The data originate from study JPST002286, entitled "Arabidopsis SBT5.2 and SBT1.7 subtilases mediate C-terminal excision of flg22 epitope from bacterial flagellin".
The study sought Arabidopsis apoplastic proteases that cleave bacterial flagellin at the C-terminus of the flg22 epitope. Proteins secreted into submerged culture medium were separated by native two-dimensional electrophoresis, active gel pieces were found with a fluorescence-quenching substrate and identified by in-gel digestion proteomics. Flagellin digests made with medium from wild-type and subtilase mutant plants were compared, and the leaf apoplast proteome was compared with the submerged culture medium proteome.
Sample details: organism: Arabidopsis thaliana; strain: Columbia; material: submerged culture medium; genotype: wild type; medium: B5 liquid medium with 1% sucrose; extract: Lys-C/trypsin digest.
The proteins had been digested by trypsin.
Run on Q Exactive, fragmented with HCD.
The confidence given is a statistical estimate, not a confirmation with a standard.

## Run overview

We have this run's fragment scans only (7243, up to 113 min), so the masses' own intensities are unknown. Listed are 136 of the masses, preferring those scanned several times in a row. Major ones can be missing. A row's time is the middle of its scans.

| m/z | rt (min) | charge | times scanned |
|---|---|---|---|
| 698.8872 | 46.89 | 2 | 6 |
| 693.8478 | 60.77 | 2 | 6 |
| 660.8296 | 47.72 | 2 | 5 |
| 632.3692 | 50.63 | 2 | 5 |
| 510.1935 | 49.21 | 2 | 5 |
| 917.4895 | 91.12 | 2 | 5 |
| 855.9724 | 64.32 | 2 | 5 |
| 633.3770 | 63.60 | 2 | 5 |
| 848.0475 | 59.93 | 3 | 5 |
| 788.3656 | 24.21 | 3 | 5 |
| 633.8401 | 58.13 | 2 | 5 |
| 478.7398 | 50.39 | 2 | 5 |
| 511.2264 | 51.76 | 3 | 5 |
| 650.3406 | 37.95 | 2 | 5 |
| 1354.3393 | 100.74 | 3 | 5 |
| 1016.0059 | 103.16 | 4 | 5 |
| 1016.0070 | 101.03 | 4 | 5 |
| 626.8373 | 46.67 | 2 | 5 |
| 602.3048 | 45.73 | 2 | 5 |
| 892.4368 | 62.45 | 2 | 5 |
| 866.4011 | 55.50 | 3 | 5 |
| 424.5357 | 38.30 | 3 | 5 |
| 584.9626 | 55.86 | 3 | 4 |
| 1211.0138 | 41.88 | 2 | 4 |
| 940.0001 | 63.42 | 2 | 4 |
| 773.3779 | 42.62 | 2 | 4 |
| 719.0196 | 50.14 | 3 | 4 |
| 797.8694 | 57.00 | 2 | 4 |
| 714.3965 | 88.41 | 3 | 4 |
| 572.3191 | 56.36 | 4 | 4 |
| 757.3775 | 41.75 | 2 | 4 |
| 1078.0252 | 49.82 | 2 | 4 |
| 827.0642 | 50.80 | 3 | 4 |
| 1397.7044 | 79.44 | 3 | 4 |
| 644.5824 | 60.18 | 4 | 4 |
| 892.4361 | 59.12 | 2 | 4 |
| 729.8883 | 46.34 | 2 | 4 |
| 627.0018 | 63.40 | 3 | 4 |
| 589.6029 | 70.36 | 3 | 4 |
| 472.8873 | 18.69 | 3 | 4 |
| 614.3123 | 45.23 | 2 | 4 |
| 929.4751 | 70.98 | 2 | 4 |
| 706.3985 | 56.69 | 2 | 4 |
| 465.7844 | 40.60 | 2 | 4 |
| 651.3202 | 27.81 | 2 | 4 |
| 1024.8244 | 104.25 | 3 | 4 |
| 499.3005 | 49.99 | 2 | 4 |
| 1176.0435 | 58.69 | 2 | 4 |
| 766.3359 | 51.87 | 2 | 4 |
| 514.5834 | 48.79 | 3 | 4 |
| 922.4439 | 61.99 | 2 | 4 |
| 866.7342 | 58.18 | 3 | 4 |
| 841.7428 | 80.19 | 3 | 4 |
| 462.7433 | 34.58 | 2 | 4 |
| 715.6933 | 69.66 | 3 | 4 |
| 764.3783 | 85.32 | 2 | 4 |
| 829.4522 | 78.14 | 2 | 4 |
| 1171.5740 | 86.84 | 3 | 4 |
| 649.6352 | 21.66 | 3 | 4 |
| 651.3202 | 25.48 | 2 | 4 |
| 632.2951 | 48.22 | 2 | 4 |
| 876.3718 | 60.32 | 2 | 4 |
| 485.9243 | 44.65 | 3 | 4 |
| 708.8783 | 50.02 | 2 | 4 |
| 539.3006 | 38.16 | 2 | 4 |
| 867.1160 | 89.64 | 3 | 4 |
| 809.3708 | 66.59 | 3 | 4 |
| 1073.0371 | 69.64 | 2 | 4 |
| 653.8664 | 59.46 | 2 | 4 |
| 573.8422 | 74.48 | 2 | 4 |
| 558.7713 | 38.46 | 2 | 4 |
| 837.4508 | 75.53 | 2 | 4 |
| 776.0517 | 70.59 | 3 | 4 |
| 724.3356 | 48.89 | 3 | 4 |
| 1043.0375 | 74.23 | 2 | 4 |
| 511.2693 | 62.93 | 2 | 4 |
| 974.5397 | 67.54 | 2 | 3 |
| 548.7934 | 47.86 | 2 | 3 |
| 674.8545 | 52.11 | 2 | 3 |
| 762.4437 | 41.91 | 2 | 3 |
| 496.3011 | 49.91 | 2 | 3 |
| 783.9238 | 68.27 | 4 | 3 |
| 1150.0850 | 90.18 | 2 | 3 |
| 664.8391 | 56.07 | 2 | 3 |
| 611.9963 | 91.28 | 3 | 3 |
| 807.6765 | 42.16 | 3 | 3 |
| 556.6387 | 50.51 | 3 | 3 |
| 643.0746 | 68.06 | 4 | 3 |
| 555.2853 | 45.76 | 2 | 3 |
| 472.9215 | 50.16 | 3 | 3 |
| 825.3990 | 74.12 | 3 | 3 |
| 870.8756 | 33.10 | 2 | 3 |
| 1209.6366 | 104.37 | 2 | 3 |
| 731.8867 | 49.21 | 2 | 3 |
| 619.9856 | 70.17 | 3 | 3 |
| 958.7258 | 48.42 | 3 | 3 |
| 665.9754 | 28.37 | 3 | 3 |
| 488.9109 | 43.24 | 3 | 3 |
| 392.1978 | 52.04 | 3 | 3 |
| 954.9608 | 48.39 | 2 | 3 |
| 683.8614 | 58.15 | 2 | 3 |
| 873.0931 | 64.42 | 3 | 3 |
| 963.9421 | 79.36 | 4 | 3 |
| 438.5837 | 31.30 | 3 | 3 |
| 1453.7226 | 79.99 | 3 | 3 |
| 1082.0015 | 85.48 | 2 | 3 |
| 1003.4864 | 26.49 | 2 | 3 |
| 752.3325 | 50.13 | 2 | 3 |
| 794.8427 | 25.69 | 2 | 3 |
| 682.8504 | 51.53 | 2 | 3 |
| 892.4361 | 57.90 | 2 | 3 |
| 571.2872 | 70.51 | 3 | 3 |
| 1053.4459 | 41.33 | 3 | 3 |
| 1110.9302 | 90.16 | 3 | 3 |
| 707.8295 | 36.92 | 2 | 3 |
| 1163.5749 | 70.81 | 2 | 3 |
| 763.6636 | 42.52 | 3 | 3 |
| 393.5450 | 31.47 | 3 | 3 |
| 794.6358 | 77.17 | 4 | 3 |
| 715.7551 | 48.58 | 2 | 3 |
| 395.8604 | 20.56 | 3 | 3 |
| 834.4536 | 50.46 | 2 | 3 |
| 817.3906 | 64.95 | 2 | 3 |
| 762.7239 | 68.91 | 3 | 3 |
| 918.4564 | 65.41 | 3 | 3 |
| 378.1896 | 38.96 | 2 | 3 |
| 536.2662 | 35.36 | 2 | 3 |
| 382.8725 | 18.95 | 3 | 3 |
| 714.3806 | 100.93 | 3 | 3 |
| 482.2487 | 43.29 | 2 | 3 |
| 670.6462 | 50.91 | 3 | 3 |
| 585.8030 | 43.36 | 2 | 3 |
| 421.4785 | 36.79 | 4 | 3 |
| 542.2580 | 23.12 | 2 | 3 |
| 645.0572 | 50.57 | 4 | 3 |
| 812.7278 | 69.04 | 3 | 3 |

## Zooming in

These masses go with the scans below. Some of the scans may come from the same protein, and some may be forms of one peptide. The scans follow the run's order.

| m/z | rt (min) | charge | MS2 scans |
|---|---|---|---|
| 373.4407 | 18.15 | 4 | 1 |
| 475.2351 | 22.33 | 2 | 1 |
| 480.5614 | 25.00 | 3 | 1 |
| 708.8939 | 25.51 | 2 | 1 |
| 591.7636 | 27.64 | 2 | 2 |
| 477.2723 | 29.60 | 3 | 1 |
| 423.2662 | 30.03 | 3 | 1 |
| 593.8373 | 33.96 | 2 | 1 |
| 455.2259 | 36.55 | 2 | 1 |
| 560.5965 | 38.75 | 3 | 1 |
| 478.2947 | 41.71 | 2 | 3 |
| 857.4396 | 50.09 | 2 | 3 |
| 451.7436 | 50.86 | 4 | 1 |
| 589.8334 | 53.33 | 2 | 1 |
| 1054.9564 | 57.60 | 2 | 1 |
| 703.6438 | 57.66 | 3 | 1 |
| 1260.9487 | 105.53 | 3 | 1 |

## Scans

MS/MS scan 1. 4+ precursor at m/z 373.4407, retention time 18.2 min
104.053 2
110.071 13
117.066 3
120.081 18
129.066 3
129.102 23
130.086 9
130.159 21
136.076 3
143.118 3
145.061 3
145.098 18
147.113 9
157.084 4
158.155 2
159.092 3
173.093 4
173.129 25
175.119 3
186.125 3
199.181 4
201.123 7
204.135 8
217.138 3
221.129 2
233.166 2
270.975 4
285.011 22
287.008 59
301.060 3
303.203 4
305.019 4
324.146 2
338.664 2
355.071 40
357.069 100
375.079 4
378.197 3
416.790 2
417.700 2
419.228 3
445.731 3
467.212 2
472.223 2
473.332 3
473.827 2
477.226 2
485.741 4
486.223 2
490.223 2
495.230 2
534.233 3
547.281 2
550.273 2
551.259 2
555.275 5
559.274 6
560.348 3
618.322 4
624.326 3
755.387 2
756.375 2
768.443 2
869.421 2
Top candidate: TASLFTNHAERDK selected as M+1
Confidence in the match: 0.99
From: UPF0312 protein PSPTO_5071 (PSPTO_5071, Q87V70, Pseudomonas syringae)
Annotation:
147.113 y1
547.281 y4
618.322 y5
755.387 y6
378.197 y6 2+
869.421 y7
485.741 y8 2+
559.274 y9 2+
173.093 b2
129.102 y1-H2O
130.086 y1-NH3
477.226 y8-NH3 2+
550.273 y9-H2O 2+
145.098 a2
110.071 H immonium
120.081 F immonium

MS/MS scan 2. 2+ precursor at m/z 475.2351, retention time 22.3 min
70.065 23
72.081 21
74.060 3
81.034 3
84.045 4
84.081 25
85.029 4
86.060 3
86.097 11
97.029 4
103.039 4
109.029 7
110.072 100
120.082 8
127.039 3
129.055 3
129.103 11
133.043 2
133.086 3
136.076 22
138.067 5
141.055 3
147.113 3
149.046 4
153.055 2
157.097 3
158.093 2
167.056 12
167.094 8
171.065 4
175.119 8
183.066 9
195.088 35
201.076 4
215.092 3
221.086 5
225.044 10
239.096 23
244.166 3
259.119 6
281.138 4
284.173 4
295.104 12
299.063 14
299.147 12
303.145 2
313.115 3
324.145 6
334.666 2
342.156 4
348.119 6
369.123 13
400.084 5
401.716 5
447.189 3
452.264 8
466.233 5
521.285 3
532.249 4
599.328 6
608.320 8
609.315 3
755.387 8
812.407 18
Top candidate: HGFSGFAAR
Confidence in the match: 0.99
From: CO(2)-response secreted protease (CRSP, Q9LNU1, Arabidopsis thaliana) (or a close relative)
Annotation:
175.119 y1
521.285 y5
608.320 y6
755.387 y7
812.407 y8
195.088 b2
342.156 b3
158.093 y1-NH3
324.145 b3-H2O
167.094 a2
466.233 precursor-H2O 2+
110.072 H immonium
120.082 F immonium

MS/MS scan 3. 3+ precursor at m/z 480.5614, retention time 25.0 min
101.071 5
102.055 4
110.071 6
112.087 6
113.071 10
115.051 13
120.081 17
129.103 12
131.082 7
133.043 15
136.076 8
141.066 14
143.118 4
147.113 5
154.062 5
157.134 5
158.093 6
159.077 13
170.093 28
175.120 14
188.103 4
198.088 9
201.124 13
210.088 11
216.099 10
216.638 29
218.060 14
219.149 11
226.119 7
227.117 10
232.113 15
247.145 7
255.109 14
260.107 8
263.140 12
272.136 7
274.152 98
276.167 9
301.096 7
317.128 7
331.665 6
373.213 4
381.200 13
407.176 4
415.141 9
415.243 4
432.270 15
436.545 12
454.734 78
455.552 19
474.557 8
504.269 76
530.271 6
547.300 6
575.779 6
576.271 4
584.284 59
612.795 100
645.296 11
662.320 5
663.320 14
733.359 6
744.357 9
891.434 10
Top candidate: GGTGC[Carbamidomethyl]VFVDDRTR
Confidence in the match: 0.99
From: CO(2)-response secreted protease (CRSP, Q9LNU1, Arabidopsis thaliana)
Annotation:
175.120 y1
276.167 y2
432.270 y3
216.638 y3 2+
547.300 y4
274.152 y4 2+
662.320 y5
331.665 y5 2+
381.200 y6 2+
454.734 y7 2+
504.269 y8 2+
584.284 y9 2+
612.795 y10 2+
663.320 y11 2+
115.051 b2
216.099 b3
158.093 y1-NH3
415.243 y3-NH3
530.271 y4-NH3
645.296 y5-NH3
891.434 y7-NH3
198.088 b3-H2O
255.109 b4-H2O
415.141 b5-H2O
188.103 a3
474.557 precursor-H2O 3+
131.082 int(GT-CO)
141.066 int(GT-H2O)
159.077 int(GT)
218.060 int(GC[Carbamidomethyl])
219.149 int(VF-CO)
232.113 int(C[Carbamidomethyl]V-CO)
247.145 int(VF)
260.107 int(C[Carbamidomethyl]V)
272.136 int(DR)
317.128 int(GC[Carbamidomethyl]V)
407.176 int(C[Carbamidomethyl]VF)
112.087 R-NH3 immonium
120.081 F immonium
133.043 C(cam) immonium

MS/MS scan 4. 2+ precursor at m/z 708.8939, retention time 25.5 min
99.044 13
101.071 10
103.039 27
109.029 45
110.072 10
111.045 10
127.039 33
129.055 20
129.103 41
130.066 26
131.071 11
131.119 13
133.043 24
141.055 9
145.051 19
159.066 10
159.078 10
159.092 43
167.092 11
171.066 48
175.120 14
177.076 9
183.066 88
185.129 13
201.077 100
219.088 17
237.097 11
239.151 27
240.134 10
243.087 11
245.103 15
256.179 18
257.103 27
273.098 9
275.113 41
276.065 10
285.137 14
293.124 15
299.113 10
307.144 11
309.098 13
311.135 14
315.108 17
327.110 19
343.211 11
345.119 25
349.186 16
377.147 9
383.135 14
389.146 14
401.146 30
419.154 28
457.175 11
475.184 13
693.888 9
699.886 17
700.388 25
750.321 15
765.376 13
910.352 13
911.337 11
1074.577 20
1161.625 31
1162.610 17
Top candidate: VRSPIVISSESSR
Confidence in the match: 0.90
From: CO(2)-response secreted protease (CRSP, Q9LNU1, Arabidopsis thaliana)
Annotation:
175.120 y1
349.186 y3
765.376 y7
1074.577 y10
1161.625 y11
256.179 b2
343.211 b3
239.151 b2-NH3
699.886 precursor-H2O 2+
700.388 precursor-NH3 2+

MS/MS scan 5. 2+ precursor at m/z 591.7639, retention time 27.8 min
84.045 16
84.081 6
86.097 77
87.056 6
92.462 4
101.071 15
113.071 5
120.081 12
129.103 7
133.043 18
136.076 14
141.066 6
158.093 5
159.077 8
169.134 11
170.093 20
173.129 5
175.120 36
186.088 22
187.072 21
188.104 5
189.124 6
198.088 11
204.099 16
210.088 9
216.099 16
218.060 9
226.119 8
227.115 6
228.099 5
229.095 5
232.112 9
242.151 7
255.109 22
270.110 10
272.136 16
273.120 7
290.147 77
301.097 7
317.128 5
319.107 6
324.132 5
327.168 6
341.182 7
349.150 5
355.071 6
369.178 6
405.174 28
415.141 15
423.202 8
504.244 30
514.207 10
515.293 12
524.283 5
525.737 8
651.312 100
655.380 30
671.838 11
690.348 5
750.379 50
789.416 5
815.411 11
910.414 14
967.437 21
Relative to scan 3, the neutral mass is about 257.15 Da lighter. Shared peaks include that scan's b3 and y1. Moved by the same mass: that scan's y4 to 290.147 (y2 here), y5 to 405.174 (y3 here).
Top candidate: GGTGC[Carbamidomethyl]VFVDDR
Confidence in the match: 0.99
From: CO(2)-response secreted protease (CRSP, Q9LNU1, Arabidopsis thaliana)
Annotation:
175.120 y1
290.147 y2
405.174 y3
504.244 y4
651.312 y5
750.379 y6
910.414 y7
967.437 y8
216.099 b3
273.120 b4
158.093 y1-NH3
272.136 y2-H2O
525.737 y9-H2O 2+
198.088 b3-H2O
255.109 b4-H2O
415.141 b5-H2O
514.207 b6-H2O
87.056 a2
188.104 a3
141.066 int(GT-H2O)
159.077 int(GT)
218.060 int(GC[Carbamidomethyl])
301.097 int(TGC[Carbamidomethyl]-H2O)
317.128 int(GC[Carbamidomethyl]V)
319.107 int(TGC[Carbamidomethyl])
120.081 F immonium
133.043 C(cam) immonium

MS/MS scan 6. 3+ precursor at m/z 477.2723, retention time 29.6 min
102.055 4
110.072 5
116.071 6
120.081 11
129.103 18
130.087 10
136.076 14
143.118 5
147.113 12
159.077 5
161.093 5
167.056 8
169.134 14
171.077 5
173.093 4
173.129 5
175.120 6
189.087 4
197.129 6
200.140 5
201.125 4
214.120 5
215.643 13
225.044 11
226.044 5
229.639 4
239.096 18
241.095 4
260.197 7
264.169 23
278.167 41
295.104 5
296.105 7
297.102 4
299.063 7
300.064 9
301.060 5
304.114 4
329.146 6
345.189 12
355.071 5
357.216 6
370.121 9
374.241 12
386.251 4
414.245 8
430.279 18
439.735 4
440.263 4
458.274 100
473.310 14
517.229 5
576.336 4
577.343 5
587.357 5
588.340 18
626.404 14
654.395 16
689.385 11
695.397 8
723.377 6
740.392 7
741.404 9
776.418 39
Top candidate: SRTIPVSTDVNIK
Confidence in the match: 0.99
From: Kunitz trypsin inhibitor 5 (KTI5, Q9LMU2, Arabidopsis thaliana)
Annotation:
147.113 y1
260.197 y2
374.241 y3
473.310 y4
588.340 y5
689.385 y6
776.418 y7
345.189 b3
458.274 b4
229.639 b4 2+
278.167 b5 2+
654.395 b6
129.103 y1-H2O
130.087 y1-NH3
357.216 y3-NH3
440.263 b4-H2O
430.279 a4
626.404 a6
161.093 int(ST-CO)
169.134 int(PV-CO)
171.077 int(ST-H2O)
189.087 int(ST)
197.129 int(PV)
214.120 int(VN)
304.114 int(STD)
329.146 int(DVN)

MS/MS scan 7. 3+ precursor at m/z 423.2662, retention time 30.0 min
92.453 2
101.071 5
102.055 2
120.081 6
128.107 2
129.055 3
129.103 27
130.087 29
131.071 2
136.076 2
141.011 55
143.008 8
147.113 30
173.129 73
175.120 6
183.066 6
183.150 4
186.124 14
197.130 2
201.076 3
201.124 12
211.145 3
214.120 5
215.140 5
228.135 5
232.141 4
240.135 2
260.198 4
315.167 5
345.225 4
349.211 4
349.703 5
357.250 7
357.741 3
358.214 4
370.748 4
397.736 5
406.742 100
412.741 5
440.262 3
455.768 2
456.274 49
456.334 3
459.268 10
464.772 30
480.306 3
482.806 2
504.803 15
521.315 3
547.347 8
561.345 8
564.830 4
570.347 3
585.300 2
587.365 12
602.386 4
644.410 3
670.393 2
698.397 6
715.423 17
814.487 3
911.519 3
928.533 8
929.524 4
Top candidate: RRLALSDVPLK
Confidence in the match: 0.90
From: Kunitz trypsin inhibitor 5 (KTI5, Q9LMU2, Arabidopsis thaliana)
Annotation:
147.113 y1
260.198 y2
357.250 y3
406.742 b7 2+
456.274 b8 2+
504.803 b9 2+
561.345 b10 2+
129.103 y1-H2O
130.087 y1-NH3
547.347 y10-H2O 2+
480.306 b4-NH3
397.736 b7-H2O 2+

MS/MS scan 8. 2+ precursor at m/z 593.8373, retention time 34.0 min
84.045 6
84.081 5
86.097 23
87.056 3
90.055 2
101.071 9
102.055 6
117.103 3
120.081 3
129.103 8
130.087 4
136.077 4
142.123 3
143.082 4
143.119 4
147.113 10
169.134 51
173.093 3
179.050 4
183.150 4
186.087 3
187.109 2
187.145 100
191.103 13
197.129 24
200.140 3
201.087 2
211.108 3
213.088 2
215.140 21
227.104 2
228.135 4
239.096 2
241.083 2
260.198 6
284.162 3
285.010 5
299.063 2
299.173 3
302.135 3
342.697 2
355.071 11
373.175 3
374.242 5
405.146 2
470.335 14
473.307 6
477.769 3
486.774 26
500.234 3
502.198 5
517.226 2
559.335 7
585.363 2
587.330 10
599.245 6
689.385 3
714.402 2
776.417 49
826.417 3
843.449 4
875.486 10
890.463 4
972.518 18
Against scan 6, the neutral mass is about 243.14 Da lighter. Shared peaks include that scan's y1, y2, y3, y4, y6 and y7. Shifted by that mass: that scan's b4 to 215.140 (b2 here).
Top candidate: TIPVSTDVNIK
Confidence in the match: 0.99
From: Kunitz trypsin inhibitor 5 (KTI5, Q9LMU2, Arabidopsis thaliana)
Annotation:
147.113 y1
260.198 y2
374.242 y3
473.307 y4
689.385 y6
776.417 y7
875.486 y8
486.774 y9 2+
215.140 b2
129.103 y1-H2O
130.087 y1-NH3
477.769 y9-H2O 2+
197.129 b2-H2O
187.145 a2
187.109 int(VS)
200.140 int(NI-CO)
228.135 int(NI)
284.162 int(PVS)
500.234 int(PVSTD)
84.081 K-NH3 immonium
86.097 L/I immonium
87.056 N immonium
Looks chimeric with: TLEEEDPIIK, 2+, precursor 593.81. Ions: y4 470.335, y5 585.363, y6 714.402, y7 843.449

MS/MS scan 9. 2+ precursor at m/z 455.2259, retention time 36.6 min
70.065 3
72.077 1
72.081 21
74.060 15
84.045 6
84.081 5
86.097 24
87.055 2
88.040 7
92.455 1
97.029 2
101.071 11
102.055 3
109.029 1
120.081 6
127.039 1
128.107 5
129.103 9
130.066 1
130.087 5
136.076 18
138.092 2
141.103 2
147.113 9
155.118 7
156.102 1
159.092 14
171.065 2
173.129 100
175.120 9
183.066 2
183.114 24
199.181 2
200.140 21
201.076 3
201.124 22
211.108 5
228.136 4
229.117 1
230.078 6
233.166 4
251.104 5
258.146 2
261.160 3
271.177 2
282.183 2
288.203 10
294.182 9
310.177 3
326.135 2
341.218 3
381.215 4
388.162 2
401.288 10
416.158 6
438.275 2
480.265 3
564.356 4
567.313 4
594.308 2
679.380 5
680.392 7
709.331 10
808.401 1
Top candidate: TVDNWFK
Confidence in the match: 0.99
From: Kunitz trypsin inhibitor 5 (KTI5, Q9LMU2, Arabidopsis thaliana)
Annotation:
147.113 y1
294.182 y2
480.265 y3
594.308 y4
709.331 y5
808.401 y6
201.124 b2
129.103 y1-H2O
130.087 y1-NH3
183.114 b2-H2O
74.060 a1
173.129 a2
230.078 int(DN)
416.158 int(DNW)
72.081 V immonium
84.081 K-NH3 immonium
87.055 N immonium
88.040 D immonium
120.081 F immonium
159.092 W immonium

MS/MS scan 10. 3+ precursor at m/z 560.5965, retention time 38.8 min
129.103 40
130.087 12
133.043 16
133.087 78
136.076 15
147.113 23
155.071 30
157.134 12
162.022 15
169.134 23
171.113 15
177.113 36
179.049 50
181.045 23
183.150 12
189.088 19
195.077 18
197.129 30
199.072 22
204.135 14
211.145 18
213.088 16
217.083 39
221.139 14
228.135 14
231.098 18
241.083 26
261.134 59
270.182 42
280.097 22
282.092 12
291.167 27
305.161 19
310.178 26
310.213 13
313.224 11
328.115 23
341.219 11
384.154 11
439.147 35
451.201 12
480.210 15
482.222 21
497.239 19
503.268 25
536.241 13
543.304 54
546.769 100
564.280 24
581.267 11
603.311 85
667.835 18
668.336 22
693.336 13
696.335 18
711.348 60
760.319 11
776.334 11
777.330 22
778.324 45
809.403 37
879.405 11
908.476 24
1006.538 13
Top candidate: EESEIGRWELC[Carbamidomethyl]SGK
Confidence in the match: 0.99
From: Serine carboxypeptidase-like 20 (SCPL20, Q8L7B2, Arabidopsis thaliana)
Annotation:
147.113 y1
204.135 y2
291.167 y3
451.201 y4
564.280 y5
879.405 y7
546.769 y9 2+
603.311 y10 2+
667.835 y11 2+
711.348 y12 2+
129.103 y1-H2O
130.087 y1-NH3
241.083 b2-H2O
328.115 b3-H2O
231.098 a2
133.043 C(cam) immonium
668.336 y11 2+ 13C

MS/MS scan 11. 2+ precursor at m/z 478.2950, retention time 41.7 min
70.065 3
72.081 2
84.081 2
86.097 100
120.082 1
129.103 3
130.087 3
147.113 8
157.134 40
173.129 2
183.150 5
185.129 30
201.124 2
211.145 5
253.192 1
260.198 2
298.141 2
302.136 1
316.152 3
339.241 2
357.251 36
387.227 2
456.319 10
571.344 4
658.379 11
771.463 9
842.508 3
Relative to scan 7, the neutral mass is about 312.20 Da lighter. Shared peaks include scan 7's y1, y2 and y3.
Top candidate: LALSDVPLK
Confidence in the match: 0.99
From: Kunitz trypsin inhibitor 5 (KTI5, Q9LMU2, Arabidopsis thaliana)
Annotation:
147.113 y1
260.198 y2
357.251 y3
456.319 y4
571.344 y5
658.379 y6
771.463 y7
842.508 y8
185.129 b2
129.103 y1-H2O
130.087 y1-NH3
339.241 y3-H2O
157.134 a2
173.129 int(LS-CO)
183.150 int(PL-CO)
201.124 int(LS)
211.145 int(PL)
298.141 int(LSD-H2O)
302.136 int(SDV)
316.152 int(LSD)
70.065 P immonium
72.081 V immonium
84.081 K-NH3 immonium
86.097 L/I immonium

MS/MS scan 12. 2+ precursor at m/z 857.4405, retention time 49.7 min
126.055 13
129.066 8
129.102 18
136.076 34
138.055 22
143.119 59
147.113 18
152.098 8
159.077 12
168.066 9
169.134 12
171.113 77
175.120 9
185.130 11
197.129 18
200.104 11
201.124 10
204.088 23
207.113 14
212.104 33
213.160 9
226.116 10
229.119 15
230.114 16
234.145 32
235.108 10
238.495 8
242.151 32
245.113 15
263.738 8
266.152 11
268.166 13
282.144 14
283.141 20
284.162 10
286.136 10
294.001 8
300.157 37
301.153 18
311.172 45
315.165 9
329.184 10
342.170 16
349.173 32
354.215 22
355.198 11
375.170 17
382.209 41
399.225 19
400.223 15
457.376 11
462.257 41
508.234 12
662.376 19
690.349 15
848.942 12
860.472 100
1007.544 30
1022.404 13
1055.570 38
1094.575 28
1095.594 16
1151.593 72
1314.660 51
Top candidate: AVASAYGSFPTTVIDSK
Confidence in the match: 0.99
From: CO(2)-response secreted protease (CRSP, Q9LNU1, Arabidopsis thaliana)
Annotation:
147.113 y1
234.145 y2
349.173 y3
462.257 y4
662.376 y6
860.472 y8
1007.544 y9
1094.575 y10
1151.593 y11
1314.660 y12
171.113 b2
242.151 b3
329.184 b4
400.223 b5
129.102 y1-H2O
311.172 b4-H2O
382.209 b5-H2O
143.119 a2
159.077 int(AS)
201.124 int(TV)
207.113 int(AY-CO)
212.104 int(ASA-H2O)
213.160 int(VI)
229.119 int(ID)
230.114 int(ASA)
235.108 int(AY)
282.144 int(PTT-H2O)
300.157 int(PTT)
399.225 int(PTTV)
136.076 Y immonium

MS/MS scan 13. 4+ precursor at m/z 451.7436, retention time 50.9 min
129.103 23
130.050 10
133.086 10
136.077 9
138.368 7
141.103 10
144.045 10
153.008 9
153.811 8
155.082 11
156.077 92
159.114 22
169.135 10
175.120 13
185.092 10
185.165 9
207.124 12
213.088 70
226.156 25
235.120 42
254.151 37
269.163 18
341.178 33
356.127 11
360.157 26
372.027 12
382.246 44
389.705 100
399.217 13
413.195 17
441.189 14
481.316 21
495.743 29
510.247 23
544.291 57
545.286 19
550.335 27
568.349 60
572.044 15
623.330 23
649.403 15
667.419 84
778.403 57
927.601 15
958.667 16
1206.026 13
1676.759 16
Top candidate: KPGVVSVFPDPHFQLH
Confidence in the match: 0.99
From: CO(2)-response secreted protease (CRSP, Q9LNU1, Arabidopsis thaliana)
Annotation:
156.077 y1
269.163 y2
544.291 y4
341.178 y5 2+
778.403 y6
389.705 y6 2+
495.743 y8 2+
226.156 b2
382.246 b4
481.316 b5
568.349 b6
667.419 b7
133.086 b3-H2O 2+
550.335 b6-H2O
649.403 b7-H2O
155.082 int(PG)
185.092 int(PD-CO)
207.124 int(PH-CO)
213.088 int(PD)
235.120 int(PH)
254.151 int(PGV)
360.157 int(FPD)
413.195 int(HFQ)
510.247 int(PHFQ)
623.330 int(PHFQL)

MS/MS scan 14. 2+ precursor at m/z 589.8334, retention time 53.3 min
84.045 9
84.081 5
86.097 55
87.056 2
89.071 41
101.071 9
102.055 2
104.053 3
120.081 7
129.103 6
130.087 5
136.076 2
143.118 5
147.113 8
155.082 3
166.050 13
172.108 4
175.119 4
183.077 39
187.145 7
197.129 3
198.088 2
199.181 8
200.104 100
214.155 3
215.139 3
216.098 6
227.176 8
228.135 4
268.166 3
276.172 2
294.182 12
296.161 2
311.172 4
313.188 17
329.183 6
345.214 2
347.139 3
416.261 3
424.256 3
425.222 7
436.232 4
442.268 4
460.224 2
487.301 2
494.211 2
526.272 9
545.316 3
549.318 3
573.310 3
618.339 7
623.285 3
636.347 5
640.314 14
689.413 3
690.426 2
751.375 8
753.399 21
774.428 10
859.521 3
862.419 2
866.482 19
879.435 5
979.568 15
Top candidate: AQILINTMFK
Confidence in the match: 0.99
From: CO(2)-response secreted protease (CRSP, Q9LNU1, Arabidopsis thaliana)
Annotation:
147.113 y1
294.182 y2
425.222 y3
526.272 y4
640.314 y5
753.399 y6
866.482 y7
979.568 y8
200.104 b2
313.188 b3
129.103 y1-H2O
130.087 y1-NH3
276.172 y2-H2O
623.285 y5-NH3
545.316 y9-H2O 2+
183.077 b2-NH3
296.161 b3-NH3
172.108 a2
198.088 int(NT-H2O)
199.181 int(IL-CO)
216.098 int(NT)
227.176 int(IL)
228.135 int(IN)
311.172 int(INT-H2O)
329.183 int(INT)
347.139 int(NTM)
442.268 int(LINT)
460.224 int(INTM)
494.211 int(NTMF)
84.045 Q-NH3 immonium
84.081 K-NH3 immonium
86.097 L/I immonium
87.056 N immonium
101.071 Q immonium
104.053 M immonium
120.081 F immonium

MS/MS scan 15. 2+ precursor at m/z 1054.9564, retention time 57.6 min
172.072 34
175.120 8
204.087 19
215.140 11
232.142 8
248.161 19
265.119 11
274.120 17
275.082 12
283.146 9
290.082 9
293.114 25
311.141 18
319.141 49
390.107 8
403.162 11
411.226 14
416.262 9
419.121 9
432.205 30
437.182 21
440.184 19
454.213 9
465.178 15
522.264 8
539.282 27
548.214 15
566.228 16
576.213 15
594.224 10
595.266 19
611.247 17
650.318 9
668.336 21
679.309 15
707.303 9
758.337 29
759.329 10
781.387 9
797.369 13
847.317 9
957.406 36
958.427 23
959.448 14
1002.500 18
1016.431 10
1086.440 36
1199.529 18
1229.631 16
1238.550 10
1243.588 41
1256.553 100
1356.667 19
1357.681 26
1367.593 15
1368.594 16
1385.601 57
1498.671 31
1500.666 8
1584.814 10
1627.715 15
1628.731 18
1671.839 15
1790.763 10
Top candidate: GNFYEIEGLEC[Carbamidomethyl]EEQYTK
Confidence in the match: 0.99
From: Serine carboxypeptidase-like 20 (SCPL20, Q8L7B2, Arabidopsis thaliana)
Annotation:
248.161 y2
411.226 y3
539.282 y4
668.336 y5
797.369 y6
957.406 y7
1086.440 y8
1199.529 y9
1256.553 y10
1385.601 y11
1498.671 y12
1627.715 y13
1790.763 y14
172.072 b2
319.141 b3
611.247 b5
522.264 y4-NH3
650.318 y5-H2O
1238.550 y10-H2O
1367.593 y11-H2O
465.178 b4-NH3
594.224 b5-NH3
707.303 b6-NH3
265.119 int(YT)
283.146 int(FY-CO)
290.082 int(EC[Carbamidomethyl])
293.114 int(YE)
311.141 int(FY)
403.162 int(LEC[Carbamidomethyl])
440.184 int(FYE)
1368.594 y11-H2O 13C
1628.731 y13 13C

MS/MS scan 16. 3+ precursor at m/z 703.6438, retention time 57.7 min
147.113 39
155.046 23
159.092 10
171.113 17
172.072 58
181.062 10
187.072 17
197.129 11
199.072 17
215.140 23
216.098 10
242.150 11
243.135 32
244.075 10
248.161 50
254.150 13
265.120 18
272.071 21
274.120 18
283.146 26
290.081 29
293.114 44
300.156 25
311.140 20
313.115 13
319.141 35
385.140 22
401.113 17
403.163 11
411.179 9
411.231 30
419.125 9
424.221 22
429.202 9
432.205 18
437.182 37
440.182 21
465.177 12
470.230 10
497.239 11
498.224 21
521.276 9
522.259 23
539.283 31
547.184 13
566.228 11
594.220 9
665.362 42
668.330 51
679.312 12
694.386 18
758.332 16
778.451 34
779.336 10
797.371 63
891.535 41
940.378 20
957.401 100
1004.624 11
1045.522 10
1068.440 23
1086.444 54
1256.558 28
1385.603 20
The same neutral mass as scan 15, in a different charge state and at about the same time. Recurring here: scan 15's y2, y4, y5, y6, y7, y8, y10 and y11.
Top candidate: GNFYEIEGLEC[Carbamidomethyl]EEQYTK
Confidence in the match: 0.99
From: Serine carboxypeptidase-like 20 (SCPL20, Q8L7B2, Arabidopsis thaliana)
Annotation:
147.113 y1
248.161 y2
539.283 y4
668.330 y5
797.371 y6
957.401 y7
1086.444 y8
1256.558 y10
1385.603 y11
172.072 b2
319.141 b3
521.276 y4-H2O
522.259 y4-NH3
940.378 y7-NH3
1068.440 y8-H2O
155.046 b2-NH3
465.177 b4-NH3
594.220 b5-NH3
171.113 int(GL)
187.072 int(EG)
215.140 int(EI-CO)
243.135 int(EI)
265.120 int(YT)
272.071 int(EC[Carbamidomethyl]-H2O)
283.146 int(FY-CO)
290.081 int(EC[Carbamidomethyl])
293.114 int(YE)
300.156 int(IEG)
311.140 int(FY)
401.113 int(EC[Carbamidomethyl]E-H2O)
403.163 int(LEC[Carbamidomethyl])
419.125 int(EC[Carbamidomethyl]E)
429.202 int(EIEG)
440.182 int(FYE)
547.184 int(C[Carbamidomethyl]EEQ)

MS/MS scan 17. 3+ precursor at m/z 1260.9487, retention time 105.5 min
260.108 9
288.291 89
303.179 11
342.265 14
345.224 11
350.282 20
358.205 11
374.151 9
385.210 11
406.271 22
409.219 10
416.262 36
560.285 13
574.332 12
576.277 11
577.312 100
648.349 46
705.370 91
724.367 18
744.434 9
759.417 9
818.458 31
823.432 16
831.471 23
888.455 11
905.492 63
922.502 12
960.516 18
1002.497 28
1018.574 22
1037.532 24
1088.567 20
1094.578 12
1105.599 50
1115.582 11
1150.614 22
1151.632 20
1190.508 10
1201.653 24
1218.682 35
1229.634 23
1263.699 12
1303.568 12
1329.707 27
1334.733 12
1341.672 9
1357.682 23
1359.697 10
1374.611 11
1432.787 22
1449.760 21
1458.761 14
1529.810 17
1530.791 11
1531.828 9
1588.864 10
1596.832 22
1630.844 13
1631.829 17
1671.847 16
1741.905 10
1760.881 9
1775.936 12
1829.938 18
Top candidate: VC[Carbamidomethyl]NPGGC[Carbamidomethyl]TGSSILAAFDDAIADGVDVLSLSLGAPAYAR
Confidence in the match: 0.90
From: CO(2)-response secreted protease (CRSP, Q9LNU1, Arabidopsis thaliana)
Annotation:
409.219 y3
577.312 y5
648.349 y6
705.370 y7
818.458 y8
905.492 y9
1018.574 y10
1105.599 y11
1218.682 y12
1432.787 y14
1531.828 y15
1588.864 y16
1037.532 y21 2+
260.108 b2
374.151 b3
1190.508 b12
1303.568 b13
1374.611 b14
560.285 y5-NH3
888.455 y9-NH3
1088.567 y11-NH3
1201.653 y12-NH3

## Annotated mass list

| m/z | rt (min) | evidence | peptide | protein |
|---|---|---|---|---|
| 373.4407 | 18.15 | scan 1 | TASLFTNHAERDK selected as M+1 | PSPTO_5071 |
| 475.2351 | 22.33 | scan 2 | HGFSGFAAR | CRSP (or a close relative) |
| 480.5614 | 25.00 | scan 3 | GGTGC[Carbamidomethyl]VFVDDRTR | CRSP |
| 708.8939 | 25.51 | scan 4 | VRSPIVISSESSR | CRSP |
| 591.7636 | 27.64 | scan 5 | GGTGC[Carbamidomethyl]VFVDDR | CRSP |
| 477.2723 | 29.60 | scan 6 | SRTIPVSTDVNIK | KTI5 |
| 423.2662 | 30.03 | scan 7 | RRLALSDVPLK | KTI5 |
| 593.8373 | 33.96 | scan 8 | TIPVSTDVNIK | KTI5 |
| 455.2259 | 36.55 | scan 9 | TVDNWFK | KTI5 |
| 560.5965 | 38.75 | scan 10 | EESEIGRWELC[Carbamidomethyl]SGK | SCPL20 |
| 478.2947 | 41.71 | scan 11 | LALSDVPLK | KTI5 |
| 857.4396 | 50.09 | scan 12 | AVASAYGSFPTTVIDSK | CRSP |
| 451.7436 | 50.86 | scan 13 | KPGVVSVFPDPHFQLH | CRSP |
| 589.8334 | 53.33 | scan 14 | AQILINTMFK | CRSP |
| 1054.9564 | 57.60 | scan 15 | GNFYEIEGLEC[Carbamidomethyl]EEQYTK | SCPL20 |
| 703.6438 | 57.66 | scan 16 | GNFYEIEGLEC[Carbamidomethyl]EEQYTK | SCPL20 |
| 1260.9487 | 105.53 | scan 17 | VC[Carbamidomethyl]NPGGC[Carbamidomethyl]TGSSILAAFDDAIADGVDVLSLSLGAPAYAR | CRSP |

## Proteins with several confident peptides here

- Scans 2, 3, 4, 5, 12, 13, 14 and 17: 8 peptides of CO(2)-response secreted protease (CRSP, Q9LNU1, Arabidopsis thaliana). These scans cover residues 52-61, 73-81, 93-108, 250-287, 428-457 and 755-767 of its 769 residues. 1 of the peptides could also come from a close relative.
- Scans 6, 7, 8, 9 and 11: 5 peptides of Kunitz trypsin inhibitor 5 (KTI5, Q9LMU2, Arabidopsis thaliana). These scans cover residues 91-103, 137-143 and 179-189 of its 196 residues.
- Scans 10, 15 and 16: 2 peptides of Serine carboxypeptidase-like 20 (SCPL20, Q8L7B2, Arabidopsis thaliana). These scans cover residues 256-272 and 376-389 of its 497 residues.